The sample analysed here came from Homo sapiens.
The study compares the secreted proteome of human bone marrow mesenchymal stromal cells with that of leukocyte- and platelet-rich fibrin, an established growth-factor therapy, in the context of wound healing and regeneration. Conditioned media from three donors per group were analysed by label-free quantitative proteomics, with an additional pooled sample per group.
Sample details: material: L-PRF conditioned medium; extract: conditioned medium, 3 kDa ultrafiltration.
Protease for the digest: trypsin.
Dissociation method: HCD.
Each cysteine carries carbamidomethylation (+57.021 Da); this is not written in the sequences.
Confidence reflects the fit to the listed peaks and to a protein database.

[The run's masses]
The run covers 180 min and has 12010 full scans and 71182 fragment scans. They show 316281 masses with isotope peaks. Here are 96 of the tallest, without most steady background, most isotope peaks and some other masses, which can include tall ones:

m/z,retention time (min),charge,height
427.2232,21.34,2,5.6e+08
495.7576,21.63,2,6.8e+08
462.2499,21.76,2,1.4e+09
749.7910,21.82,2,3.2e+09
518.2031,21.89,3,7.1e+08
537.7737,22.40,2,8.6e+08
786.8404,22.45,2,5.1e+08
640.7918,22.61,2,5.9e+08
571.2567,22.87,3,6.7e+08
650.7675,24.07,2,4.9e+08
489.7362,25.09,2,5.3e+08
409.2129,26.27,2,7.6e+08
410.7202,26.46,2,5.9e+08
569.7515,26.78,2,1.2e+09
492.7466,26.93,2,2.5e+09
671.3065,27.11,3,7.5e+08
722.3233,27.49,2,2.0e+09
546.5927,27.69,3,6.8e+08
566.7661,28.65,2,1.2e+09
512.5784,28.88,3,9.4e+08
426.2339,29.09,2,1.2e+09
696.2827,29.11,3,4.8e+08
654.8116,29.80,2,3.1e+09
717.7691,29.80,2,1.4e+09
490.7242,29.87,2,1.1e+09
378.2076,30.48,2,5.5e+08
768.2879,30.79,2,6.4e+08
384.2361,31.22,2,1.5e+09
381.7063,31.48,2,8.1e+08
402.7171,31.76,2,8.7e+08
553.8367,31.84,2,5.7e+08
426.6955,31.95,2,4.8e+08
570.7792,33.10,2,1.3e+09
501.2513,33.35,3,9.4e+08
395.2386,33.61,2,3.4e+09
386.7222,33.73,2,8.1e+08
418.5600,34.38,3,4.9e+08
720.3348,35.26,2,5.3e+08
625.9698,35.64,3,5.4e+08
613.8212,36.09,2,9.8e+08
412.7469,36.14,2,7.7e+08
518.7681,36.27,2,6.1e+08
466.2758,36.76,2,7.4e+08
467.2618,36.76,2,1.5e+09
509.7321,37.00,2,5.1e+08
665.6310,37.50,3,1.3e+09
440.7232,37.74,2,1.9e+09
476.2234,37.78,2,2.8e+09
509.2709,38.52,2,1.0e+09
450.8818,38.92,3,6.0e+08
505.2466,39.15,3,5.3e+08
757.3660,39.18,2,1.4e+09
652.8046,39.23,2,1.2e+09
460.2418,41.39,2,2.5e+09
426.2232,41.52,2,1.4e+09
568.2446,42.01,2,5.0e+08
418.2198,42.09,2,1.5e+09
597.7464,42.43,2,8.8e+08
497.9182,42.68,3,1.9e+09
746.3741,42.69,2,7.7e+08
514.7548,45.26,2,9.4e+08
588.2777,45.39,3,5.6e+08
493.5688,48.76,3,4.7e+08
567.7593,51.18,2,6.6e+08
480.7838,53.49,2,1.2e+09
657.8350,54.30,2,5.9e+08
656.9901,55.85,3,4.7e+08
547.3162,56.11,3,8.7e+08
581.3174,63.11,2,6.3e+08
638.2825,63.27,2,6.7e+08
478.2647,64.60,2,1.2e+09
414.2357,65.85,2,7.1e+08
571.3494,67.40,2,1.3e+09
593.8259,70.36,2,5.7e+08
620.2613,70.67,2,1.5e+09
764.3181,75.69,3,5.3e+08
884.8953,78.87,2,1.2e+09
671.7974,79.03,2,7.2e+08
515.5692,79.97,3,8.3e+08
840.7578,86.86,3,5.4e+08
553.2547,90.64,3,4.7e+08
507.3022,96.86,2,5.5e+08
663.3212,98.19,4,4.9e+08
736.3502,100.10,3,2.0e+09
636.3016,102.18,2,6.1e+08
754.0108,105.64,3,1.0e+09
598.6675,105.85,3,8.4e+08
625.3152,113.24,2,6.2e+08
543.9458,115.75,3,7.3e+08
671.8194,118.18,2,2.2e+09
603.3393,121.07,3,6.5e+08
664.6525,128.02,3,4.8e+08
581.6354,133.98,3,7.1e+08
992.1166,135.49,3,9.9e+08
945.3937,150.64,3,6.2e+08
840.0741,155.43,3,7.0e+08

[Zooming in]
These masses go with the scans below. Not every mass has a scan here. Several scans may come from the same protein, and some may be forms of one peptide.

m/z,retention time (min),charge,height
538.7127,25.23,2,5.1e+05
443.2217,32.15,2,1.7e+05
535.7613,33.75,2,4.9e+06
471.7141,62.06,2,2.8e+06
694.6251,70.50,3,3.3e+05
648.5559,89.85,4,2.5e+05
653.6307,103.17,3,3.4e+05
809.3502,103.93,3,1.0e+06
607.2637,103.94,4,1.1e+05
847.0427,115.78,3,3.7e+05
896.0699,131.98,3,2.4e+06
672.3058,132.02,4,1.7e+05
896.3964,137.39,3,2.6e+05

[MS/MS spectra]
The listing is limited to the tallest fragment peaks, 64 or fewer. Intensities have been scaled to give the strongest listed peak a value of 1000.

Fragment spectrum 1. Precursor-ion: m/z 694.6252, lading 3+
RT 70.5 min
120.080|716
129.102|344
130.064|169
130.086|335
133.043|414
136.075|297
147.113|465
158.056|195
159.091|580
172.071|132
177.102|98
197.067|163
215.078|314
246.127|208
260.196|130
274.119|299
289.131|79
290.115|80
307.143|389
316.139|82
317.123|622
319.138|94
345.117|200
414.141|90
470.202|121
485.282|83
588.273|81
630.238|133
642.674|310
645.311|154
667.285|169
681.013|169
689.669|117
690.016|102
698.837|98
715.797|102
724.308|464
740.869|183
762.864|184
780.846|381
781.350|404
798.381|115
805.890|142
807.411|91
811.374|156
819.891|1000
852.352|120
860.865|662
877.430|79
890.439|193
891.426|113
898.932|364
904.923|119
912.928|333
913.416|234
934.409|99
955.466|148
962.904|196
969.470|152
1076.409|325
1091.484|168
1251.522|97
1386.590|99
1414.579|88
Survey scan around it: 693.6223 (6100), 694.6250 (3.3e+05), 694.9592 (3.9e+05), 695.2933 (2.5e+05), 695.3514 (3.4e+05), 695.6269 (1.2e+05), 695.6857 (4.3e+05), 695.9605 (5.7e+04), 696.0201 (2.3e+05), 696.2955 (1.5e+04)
Peak identities:
120.08: immonium F
860.87: y(13)^2
147.11: y(1)
724.31: y(11)^2
133.04: immonium C(cam)
781.35: y(12)^2+i
307.14: y(2)
780.85: y(12)^2
129.10: y(1)-H2O
130.09: y(1)-NH3
1076.41: y(8)
215.08: b(2)
136.08: immonium Y
345.12: b(3)-NH3
962.90: y(15)^2
158.06: b(1)
667.29: y(10)^2
197.07: b(2)-H2O
630.24: y(4)
470.20: y(3)
852.35: y(13)-NH3^2
715.80: y(11)-NH3^2
485.28: int(LNTR)
290.12: y(2)-NH3
289.13: y(2)-H2O
Top candidate: [Carbamyl]-NGFCLNTRPGYECYCK, 85%; alternatively something else, 15%
Source protein: Latent-transforming growth factor beta-binding protein 1 (LTBP1, Q14766)

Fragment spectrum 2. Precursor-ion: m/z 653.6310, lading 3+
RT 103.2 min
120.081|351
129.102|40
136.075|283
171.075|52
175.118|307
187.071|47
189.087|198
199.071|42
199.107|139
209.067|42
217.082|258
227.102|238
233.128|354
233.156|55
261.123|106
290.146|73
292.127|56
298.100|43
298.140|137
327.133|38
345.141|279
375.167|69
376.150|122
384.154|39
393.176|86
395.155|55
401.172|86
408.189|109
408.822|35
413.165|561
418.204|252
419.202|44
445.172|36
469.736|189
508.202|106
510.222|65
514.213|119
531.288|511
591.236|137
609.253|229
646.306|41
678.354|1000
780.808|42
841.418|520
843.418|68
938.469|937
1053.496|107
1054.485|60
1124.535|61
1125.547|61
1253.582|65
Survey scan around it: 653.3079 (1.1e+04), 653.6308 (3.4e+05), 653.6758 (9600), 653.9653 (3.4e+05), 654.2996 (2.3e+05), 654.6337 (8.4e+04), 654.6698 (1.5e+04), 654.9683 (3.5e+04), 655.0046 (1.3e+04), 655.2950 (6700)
Peak identities:
678.35: y(5)
938.47: y(7)
413.17: int(PEAD)
841.42: y(6)
531.29: y(4)
233.13: int(PY-CO)
120.08: immonium F
175.12: y(1)
136.08: immonium Y
345.14: b(3)
217.08: b(2)
418.20: y(3)
227.10: int(PE)
609.25: b(5)
189.09: a(2)
469.74: y(7)^2
199.11: int(TP)
591.24: b(5)-H2O
298.14: int(PEA)
376.15: int(DPY)
408.19: int(PYF)
1053.50: y(8)
261.12: int(PY)
508.20: b(4)
393.18: int(QYT)
401.17: y(3)-NH3
290.15: y(2)
375.17: int(QYT-H2O)
1253.58: y(10)
510.22: int(PEADP)
1125.55: y(9)+i
1124.54: y(9)
292.13: int(QY)
187.07: int(AD)
199.07: b(2)-H2O
327.13: b(3)-H2O
Top candidate: SEQYTPEADPYFIQDR, 99%
Source protein: Latent-transforming growth factor beta-binding protein 1 (LTBP1, Q14766)

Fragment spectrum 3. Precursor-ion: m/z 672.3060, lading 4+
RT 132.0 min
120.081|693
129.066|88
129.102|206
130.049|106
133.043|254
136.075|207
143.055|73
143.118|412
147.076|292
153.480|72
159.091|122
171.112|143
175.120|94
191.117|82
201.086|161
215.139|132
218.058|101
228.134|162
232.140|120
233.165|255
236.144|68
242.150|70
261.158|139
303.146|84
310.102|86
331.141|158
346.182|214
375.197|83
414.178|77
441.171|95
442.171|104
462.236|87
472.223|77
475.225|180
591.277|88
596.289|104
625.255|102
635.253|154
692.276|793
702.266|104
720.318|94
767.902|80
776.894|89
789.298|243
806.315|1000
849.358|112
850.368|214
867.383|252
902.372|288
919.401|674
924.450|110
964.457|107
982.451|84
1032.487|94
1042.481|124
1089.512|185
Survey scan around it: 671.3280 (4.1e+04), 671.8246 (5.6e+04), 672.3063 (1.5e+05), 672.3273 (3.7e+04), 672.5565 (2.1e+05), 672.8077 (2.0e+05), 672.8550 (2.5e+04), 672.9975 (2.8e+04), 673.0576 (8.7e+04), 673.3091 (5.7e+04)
Peak identities:
806.32: y(7)
692.28: y(6)
120.08: immonium F
919.40: y(8)
143.12: int(GI-CO)
902.37: y(8)-NH3
233.17: a(2)
133.04: immonium C(cam)
867.38: b(7)
789.30: y(7)-NH3
850.37: b(7)-NH3
346.18: y(3)
1089.51: y(10)
475.23: y(4)
228.13: int(LN)
201.09: int(AE)
331.14: int(CGI)
635.25: y(5)
171.11: int(GI)
261.16: b(2)
232.14: y(2)
218.06: int(CG)
1032.49: y(9)
175.12: y(1)
462.24: b(4)
375.20: b(3)
242.15: int(LQ)
Top candidate: FLNSFEELQAEECGILNGCENGR, 90%
Source protein: Latent-transforming growth factor beta-binding protein 1 (LTBP1, Q14766)

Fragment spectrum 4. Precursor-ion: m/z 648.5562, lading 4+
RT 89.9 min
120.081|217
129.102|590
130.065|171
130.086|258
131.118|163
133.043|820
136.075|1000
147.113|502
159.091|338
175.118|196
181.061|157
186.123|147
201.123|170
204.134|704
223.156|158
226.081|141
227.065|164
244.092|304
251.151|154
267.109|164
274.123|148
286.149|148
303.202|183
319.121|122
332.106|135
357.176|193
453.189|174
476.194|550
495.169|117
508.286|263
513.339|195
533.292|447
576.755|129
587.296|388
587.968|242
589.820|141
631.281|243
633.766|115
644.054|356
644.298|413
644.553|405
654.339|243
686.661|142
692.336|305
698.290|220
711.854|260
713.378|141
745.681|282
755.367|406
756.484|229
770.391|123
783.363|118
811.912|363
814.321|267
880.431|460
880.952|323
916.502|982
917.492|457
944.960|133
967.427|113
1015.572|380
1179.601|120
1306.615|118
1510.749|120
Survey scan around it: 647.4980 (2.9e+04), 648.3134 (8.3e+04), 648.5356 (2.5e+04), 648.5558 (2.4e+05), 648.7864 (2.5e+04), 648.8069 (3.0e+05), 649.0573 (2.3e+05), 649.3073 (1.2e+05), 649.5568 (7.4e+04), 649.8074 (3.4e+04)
Peak identities:
136.08: immonium Y
916.50: y(8)
133.04: immonium C(cam)
204.13: y(2)
129.10: y(1)-H2O
476.19: b(7)-H2O^2
147.11: y(1)
880.43: y(15)^2
644.30: precursor-NH3^4
755.37: y(13)^2
644.55: precursor-NH3^4+i
587.30: y(15)^3
1015.57: y(9)
811.91: y(14)^2
644.05: precursor-H2O^4
159.09: immonium W
692.34: y(17)^3
244.09: b(2)
745.68: y(18)^3
814.32: b(6)-H2O
508.29: y(9)^2
711.85: y(12)^2
130.09: y(1)-NH3
654.34: y(11)^2
698.29: b(11)-H2O^2
513.34: y(5)
357.18: b(3)
303.20: y(3)
453.19: int(WEH)
201.12: int(LS)
227.07: b(2)-NH3
267.11: int(EH)
223.16: int(HL-CO)
251.15: int(HL)
274.12: int(LC)
186.12: y(2)-H2O
226.08: b(2)-H2O
589.82: y(10)^2
332.11: int(SDE)
944.96: y(16)^2
495.17: int(SDEY)
633.77: b(10)-H2O^2
Top candidate: QDLCWEHLSDEYVCSRPLVGK, 99%
Source protein: Latent-transforming growth factor beta-binding protein 1 (LTBP1, Q14766)

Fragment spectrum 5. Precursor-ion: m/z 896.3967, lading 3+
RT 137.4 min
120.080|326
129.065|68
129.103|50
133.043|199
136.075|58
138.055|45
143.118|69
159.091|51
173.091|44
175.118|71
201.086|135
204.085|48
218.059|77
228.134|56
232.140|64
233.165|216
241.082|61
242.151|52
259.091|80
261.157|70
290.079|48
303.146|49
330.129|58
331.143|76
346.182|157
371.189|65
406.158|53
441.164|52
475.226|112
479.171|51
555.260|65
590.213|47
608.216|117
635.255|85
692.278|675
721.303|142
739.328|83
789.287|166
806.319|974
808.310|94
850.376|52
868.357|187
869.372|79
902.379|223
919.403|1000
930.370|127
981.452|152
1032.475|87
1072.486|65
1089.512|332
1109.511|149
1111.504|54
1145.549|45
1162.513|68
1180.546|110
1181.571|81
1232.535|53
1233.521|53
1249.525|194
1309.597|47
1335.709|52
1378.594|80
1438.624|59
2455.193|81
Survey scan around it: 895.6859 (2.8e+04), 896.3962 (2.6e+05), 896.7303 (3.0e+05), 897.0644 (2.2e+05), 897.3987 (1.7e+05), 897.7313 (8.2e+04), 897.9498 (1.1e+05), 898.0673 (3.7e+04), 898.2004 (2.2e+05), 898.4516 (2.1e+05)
Against scan 3, the neutral mass is about 0.97 Da heavier. Recurring here: that scan's y(3), y(4), y(5), y(6), y(7), y(8), y(9) and y(10). Shifted by that mass: scan 3's b(7) to 868.36.
Peak identities:
919.40: y(8)
806.32: y(7)
692.28: y(6)
1089.51: y(10)
120.08: immonium F
902.38: y(8)-NH3
233.17: a(2)
133.04: immonium C(cam)
1249.53: y(11)
868.36: b(7)
789.29: y(7)-NH3
346.18: y(3)
981.45: b(8)
1109.51: b(9)
201.09: int(AE)
475.23: y(4)
1180.55: b(10)
1032.48: y(9)
635.26: y(5)
739.33: b(6)
259.09: int(EE)
1378.59: y(12)
218.06: int(CG)
331.14: int(CGI)
175.12: y(1)
261.16: b(2)
1072.49: y(10)-NH3
371.19: int(ELQ)
232.14: y(2)
241.08: int(EE-H2O)
1438.62: b(12)
330.13: int(AEE)
228.13: int(LN)
406.16: int(FEE)
242.15: int(LQ)
290.08: int(EC)
1309.60: b(11)
173.09: int(AE-CO)
Top candidate: FLN[Deamidated]SFEELQAEECGILNGCENGR, 95%
Source protein: Latent-transforming growth factor beta-binding protein 1 (LTBP1, Q14766)

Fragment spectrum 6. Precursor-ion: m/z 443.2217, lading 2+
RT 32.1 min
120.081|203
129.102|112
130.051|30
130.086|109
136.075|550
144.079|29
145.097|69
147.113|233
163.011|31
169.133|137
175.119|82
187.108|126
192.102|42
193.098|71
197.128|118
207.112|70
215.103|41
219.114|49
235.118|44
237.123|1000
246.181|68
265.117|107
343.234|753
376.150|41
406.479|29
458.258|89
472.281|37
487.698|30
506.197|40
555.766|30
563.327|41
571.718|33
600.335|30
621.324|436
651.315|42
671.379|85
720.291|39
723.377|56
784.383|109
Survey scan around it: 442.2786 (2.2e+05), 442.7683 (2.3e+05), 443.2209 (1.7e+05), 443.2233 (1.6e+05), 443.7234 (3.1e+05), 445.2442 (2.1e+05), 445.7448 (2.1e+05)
Peak identities:
237.12: a(2)
343.23: y(3)
136.08: immonium Y
621.32: y(5)
147.11: y(1)
169.13: int(PV-CO)
197.13: int(PV)
129.10: y(1)-H2O
784.38: y(6)
130.09: y(1)-NH3
265.12: b(2)
458.26: y(4)
246.18: y(2)
376.15: int(YDP)
Top candidate: TYYDPVK, 99%
Source protein: Latent-transforming growth factor beta-binding protein 1 (LTBP1, Q14766)

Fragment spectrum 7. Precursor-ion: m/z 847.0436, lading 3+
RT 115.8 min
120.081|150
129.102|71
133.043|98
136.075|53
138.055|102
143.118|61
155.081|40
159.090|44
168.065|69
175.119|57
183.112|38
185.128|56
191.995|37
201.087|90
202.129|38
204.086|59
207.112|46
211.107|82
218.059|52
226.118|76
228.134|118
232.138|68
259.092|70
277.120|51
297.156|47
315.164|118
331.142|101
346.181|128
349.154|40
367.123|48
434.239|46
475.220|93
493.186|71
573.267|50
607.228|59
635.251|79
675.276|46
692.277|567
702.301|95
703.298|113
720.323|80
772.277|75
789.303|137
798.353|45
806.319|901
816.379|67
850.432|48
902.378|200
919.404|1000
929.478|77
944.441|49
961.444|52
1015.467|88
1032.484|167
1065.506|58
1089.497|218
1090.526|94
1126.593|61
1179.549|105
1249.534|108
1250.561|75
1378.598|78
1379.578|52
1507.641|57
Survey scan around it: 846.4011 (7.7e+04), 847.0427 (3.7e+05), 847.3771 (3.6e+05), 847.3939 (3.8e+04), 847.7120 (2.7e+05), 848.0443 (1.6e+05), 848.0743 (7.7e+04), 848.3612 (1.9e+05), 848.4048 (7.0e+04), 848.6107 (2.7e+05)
Compared with scan 3, the neutral mass is about 147.09 Da lighter. Shared peaks include that scan's y(2), y(3), y(4), y(5), y(6), y(7), y(8) and y(10).
Peak identities:
919.40: y(8)
806.32: y(7)
692.28: y(6)
1089.50: y(10)
902.38: y(8)-NH3
1032.48: b(9)
120.08: immonium F
789.30: y(7)-NH3
346.18: y(3)
228.13: b(2)
315.16: b(3)
703.30: b(6)-NH3
1249.53: y(11)
331.14: int(CGI)
133.04: immonium C(cam)
702.30: b(6)-H2O
475.22: y(4)
201.09: int(AE)
1015.47: b(9)-NH3
211.11: b(2)-NH3
720.32: b(6)
635.25: y(5)
1378.60: y(12)
493.19: int(SFEE)
259.09: int(EE)
232.14: y(2)
816.38: b(7)-NH3
1507.64: b(13)
175.12: y(1)
961.44: b(8)
218.06: int(CG)
573.27: b(5)-H2O
944.44: b(8)-NH3
297.16: b(3)-H2O
Top candidate: LNSFEELQAEECGILNGCENGR, 99%
Source protein: Latent-transforming growth factor beta-binding protein 1 (LTBP1, Q14766)

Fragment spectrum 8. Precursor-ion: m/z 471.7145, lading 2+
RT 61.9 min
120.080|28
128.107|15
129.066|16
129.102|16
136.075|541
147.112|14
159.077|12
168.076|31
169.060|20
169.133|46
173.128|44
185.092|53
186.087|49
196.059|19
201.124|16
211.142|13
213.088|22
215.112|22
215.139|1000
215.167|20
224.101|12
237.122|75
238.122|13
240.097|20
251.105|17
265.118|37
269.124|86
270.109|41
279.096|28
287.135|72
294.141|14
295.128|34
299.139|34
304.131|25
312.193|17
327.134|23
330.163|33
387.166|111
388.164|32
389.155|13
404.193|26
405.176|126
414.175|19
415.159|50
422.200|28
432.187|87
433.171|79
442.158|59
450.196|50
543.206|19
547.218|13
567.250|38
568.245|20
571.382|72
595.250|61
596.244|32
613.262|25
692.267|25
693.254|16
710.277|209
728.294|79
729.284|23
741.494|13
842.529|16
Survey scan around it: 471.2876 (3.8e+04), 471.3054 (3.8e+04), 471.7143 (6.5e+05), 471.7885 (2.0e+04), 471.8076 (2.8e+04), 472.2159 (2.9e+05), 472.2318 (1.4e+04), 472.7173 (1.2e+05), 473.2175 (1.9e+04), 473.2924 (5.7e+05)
Peak identities:
215.14: y(2)
136.08: immonium Y
710.28: b(6)-H2O
432.19: b(4)-H2O
269.12: b(3)-H2O
433.17: b(4)-NH3
728.29: b(6)
237.12: int(TY-CO)
287.14: b(3)
595.25: b(5)-H2O
442.16: int(YYD)
185.09: int(DP-CO)
450.20: b(4)
186.09: b(2)
270.11: b(3)-NH3
265.12: int(TY)
299.14: int(YY-CO)
330.16: y(3)
168.08: b(2)-H2O
422.20: a(4)
279.10: int(YD)
613.26: b(5)
327.13: int(YY)
213.09: int(DP)
169.06: b(2)-NH3
543.21: int(TYYD)
159.08: int(GT)
Top candidate: QGTYYDPV, 98%
Source protein: Latent-transforming growth factor beta-binding protein 1 (LTBP1, Q14766)

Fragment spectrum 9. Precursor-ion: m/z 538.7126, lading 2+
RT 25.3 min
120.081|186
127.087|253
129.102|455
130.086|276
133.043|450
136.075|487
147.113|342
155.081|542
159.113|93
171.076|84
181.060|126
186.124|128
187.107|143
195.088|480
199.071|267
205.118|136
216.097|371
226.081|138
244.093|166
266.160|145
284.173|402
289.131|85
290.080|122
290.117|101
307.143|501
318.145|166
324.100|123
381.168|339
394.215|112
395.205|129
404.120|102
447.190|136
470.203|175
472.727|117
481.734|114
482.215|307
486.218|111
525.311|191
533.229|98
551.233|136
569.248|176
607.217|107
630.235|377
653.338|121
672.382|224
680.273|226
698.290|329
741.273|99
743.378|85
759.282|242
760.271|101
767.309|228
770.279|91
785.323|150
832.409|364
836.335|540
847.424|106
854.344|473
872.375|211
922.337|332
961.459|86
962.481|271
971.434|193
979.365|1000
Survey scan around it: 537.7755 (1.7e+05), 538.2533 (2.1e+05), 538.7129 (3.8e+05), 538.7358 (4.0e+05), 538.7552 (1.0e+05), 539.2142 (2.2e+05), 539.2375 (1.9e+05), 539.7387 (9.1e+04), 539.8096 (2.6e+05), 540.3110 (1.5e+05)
Relative to scan 1, this peptide measures about 1005.44 Da lighter. Shared peaks include that scan's y(1), y(2), y(3) and y(4).
Peak identities:
979.37: y(7)
155.08: b(2)
307.14: y(2)
136.08: immonium Y
129.10: y(1)-H2O
133.04: immonium C(cam)
630.24: y(4)
147.11: y(1)
922.34: y(6)
130.09: y(1)-NH3
127.09: a(2)
759.28: y(5)
470.20: y(3)
318.15: b(3)
447.19: b(4)
607.22: b(5)
290.12: y(2)-NH3
741.27: y(5)-H2O
770.28: b(6)
289.13: y(2)-H2O
Top candidate: PGYECYCK, 99%
Source protein: Latent-transforming growth factor beta-binding protein 1 (LTBP1, Q14766) (or a close relative)

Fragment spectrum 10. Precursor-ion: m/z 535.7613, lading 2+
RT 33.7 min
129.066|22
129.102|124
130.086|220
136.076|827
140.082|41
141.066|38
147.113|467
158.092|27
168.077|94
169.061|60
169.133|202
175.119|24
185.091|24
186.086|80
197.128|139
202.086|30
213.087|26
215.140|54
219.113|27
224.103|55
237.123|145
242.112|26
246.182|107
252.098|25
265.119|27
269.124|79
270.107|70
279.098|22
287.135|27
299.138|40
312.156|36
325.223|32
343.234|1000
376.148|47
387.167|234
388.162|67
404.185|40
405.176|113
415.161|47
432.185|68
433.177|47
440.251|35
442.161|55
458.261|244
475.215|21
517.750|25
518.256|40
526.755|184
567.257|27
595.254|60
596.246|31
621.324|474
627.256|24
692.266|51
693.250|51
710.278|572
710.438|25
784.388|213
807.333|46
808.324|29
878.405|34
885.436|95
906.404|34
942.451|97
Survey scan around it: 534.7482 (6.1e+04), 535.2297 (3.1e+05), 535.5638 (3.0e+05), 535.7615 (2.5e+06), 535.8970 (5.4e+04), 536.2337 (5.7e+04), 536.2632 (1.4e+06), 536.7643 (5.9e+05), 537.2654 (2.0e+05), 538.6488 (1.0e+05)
Compared with scan 8, the neutral mass is about 128.09 Da heavier. The peaks in common include scan 8's b(2) and b(3). Moved by the same mass: scan 8's y(2) to 343.23 (y(3) here), y(3) to 458.26 (y(4) here).
Peak identities:
343.23: y(3)
136.08: immonium Y
710.28: b(6)-H2O
621.32: y(5)
147.11: y(1)
458.26: y(4)
130.09: y(1)-NH3
784.39: y(6)
169.13: int(PV-CO)
526.76: precursor-H2O^2
237.12: int(TY-CO)
197.13: int(PV)
129.10: y(1)-H2O
246.18: y(2)
942.45: y(8)
885.44: y(7)
168.08: b(2)-H2O
186.09: b(2)
269.12: b(3)-H2O
270.11: b(3)-NH3
432.19: b(4)-H2O
169.06: b(2)-NH3
595.25: b(5)-H2O
442.16: int(YYD)
376.15: int(YDP)
807.33: b(7)-H2O
312.16: int(DPV)
440.25: y(4)-H2O
906.40: b(8)-H2O
325.22: y(3)-H2O
265.12: int(TY)
287.14: b(3)
158.09: a(2)
213.09: int(DP)
185.09: int(DP-CO)
279.10: int(YD)
475.22: int(YDPV)
Top candidate: QGTYYDPVK, 99%
Source protein: Latent-transforming growth factor beta-binding protein 1 (LTBP1, Q14766)

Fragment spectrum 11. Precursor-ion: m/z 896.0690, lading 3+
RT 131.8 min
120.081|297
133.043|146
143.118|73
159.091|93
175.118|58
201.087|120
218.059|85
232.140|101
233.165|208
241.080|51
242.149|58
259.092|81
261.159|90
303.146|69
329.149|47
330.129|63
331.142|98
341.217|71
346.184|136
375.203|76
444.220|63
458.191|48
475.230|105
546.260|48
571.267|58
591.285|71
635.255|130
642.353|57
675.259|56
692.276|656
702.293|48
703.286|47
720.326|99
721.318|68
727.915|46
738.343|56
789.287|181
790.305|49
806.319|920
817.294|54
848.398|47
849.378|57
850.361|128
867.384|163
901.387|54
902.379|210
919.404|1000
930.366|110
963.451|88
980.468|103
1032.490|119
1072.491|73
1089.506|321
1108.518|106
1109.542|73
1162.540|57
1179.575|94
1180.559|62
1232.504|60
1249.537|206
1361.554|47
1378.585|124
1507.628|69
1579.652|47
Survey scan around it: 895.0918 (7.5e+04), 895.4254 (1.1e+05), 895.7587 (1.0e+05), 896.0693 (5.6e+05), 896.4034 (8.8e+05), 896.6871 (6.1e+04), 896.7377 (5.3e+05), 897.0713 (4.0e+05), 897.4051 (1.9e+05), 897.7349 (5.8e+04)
Same neutral mass as scan 3, at another charge and at about the same time. Shared peaks include that scan's y(3), y(4), y(5), y(6), y(7), y(8), y(9) and y(10).
Peak identities:
919.40: y(8)
806.32: y(7)
692.28: y(6)
1089.51: y(10)
120.08: immonium F
902.38: y(8)-NH3
233.17: a(2)
1249.54: y(11)
789.29: y(7)-NH3
867.38: b(7)
133.04: immonium C(cam)
346.18: y(3)
635.26: y(5)
850.36: b(7)-NH3
1378.59: y(12)
201.09: int(AE)
1032.49: y(9)
1108.52: b(9)
475.23: y(4)
980.47: b(8)
232.14: y(2)
720.33: b(6)-H2O
331.14: int(CGI)
1179.58: b(10)
261.16: b(2)
963.45: b(8)-NH3
218.06: int(CG)
259.09: int(EE)
375.20: b(3)
1072.49: y(10)-NH3
341.22: int(ILN)
591.29: b(5)-H2O
1507.63: y(13)
721.32: b(6)-NH3
444.22: b(4)-H2O
330.13: int(AEE)
1232.50: y(11)-NH3
175.12: y(1)
242.15: int(LQ)
849.38: b(7)-H2O
1162.54: b(10)-NH3
675.26: y(6)-NH3
738.34: b(6)
901.39: y(8)-H2O
241.08: int(EE-H2O)
458.19: int(QAEE)
1579.65: b(13)-H2O
1361.55: y(12)-NH3
Top candidate: FLNSFEELQAEECGILNGCENGR, 99%
Source protein: Latent-transforming growth factor beta-binding protein 1 (LTBP1, Q14766)

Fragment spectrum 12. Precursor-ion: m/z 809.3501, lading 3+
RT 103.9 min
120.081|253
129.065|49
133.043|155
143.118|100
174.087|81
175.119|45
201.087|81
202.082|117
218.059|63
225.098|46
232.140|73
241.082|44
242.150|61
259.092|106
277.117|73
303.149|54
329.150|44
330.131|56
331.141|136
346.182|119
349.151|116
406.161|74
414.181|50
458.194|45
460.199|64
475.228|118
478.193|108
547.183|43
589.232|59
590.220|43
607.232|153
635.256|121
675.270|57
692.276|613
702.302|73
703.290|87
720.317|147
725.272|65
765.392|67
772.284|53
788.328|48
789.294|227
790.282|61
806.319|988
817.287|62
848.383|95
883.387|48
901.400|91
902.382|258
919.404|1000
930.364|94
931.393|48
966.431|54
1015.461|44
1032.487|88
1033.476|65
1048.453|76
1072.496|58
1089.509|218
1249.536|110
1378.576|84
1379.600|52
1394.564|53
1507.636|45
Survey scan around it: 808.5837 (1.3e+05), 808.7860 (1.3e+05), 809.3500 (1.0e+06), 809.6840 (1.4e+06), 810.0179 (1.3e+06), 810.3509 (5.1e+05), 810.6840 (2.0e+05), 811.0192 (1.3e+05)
Compared with scan 7, this peptide measures about 113.08 Da lighter. Shared peaks include scan 7's y(3), y(4), y(5), y(6), y(7), y(10), y(11) and y(12). Shifted by that mass: scan 7's b(3) to 202.08 (b(2) here), b(6) to 607.23 (b(5) here), b(8) to 848.38 (b(7) here), b(9) to 919.40 (b(8) here), b(13) to 1394.56 (b(12) here).
Peak identities:
919.40: b(8)
806.32: y(7)
692.28: y(6)
902.38: b(8)-NH3
120.08: immonium F
789.29: y(7)-NH3
1089.51: y(10)
133.04: immonium C(cam)
607.23: b(5)
720.32: b(6)
331.14: b(3)-H2O
635.26: y(5)
346.18: y(3)
475.23: y(4)
202.08: b(2)
349.15: b(3)
1249.54: y(11)
478.19: b(4)
259.09: int(EE)
848.38: b(7)
901.40: b(8)-H2O
1032.49: y(9)
703.29: b(6)-NH3
1378.58: y(12)
201.09: int(AE)
174.09: a(2)
1048.45: b(9)
406.16: int(FEE)
232.14: y(2)
702.30: b(6)-H2O
277.12: int(FE)
460.20: y(8)^2
218.06: int(CG)
242.15: int(LQ)
589.23: b(5)-H2O
330.13: int(AEE)
1394.56: b(12)
1507.64: b(13)
458.19: y(4)-NH3
175.12: y(1)
1015.46: y(9)-NH3
241.08: int(EE-H2O)
Top candidate: NSFEELQAEECGILNGCENGR, 99%
Source protein: Latent-transforming growth factor beta-binding protein 1 (LTBP1, Q14766)

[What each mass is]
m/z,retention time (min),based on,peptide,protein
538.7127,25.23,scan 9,PGYECYCK,LTBP1 (or a close relative)
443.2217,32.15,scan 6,TYYDPVK,LTBP1
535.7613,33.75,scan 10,QGTYYDPVK,LTBP1
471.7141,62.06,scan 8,QGTYYDPV,LTBP1
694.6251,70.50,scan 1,[Carbamyl]-NGFCLNTRPGYECYCK,LTBP1
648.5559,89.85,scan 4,QDLCWEHLSDEYVCSRPLVGK,LTBP1
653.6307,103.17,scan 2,SEQYTPEADPYFIQDR,LTBP1
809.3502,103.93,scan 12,NSFEELQAEECGILNGCENGR,LTBP1
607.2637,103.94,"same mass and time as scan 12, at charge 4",NSFEELQAEECGILNGCENGR,LTBP1
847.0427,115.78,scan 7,LNSFEELQAEECGILNGCENGR,LTBP1
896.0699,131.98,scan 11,FLNSFEELQAEECGILNGCENGR,LTBP1
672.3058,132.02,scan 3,FLNSFEELQAEECGILNGCENGR,LTBP1
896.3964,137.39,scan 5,FLN[Deamidated]SFEELQAEECGILNGCENGR,LTBP1

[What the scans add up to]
- Scans 1, 2, 3, 4, 5, 6, 7, 8, 9, 10, 11 and 12: 10 peptides of Latent-transforming growth factor beta-binding protein 1 (LTBP1, Q14766). These scans cover residues 1438-1462, 1523-1543 and 1597-1635 of its 1721 residues. 1 of the peptides could also come from a close relative.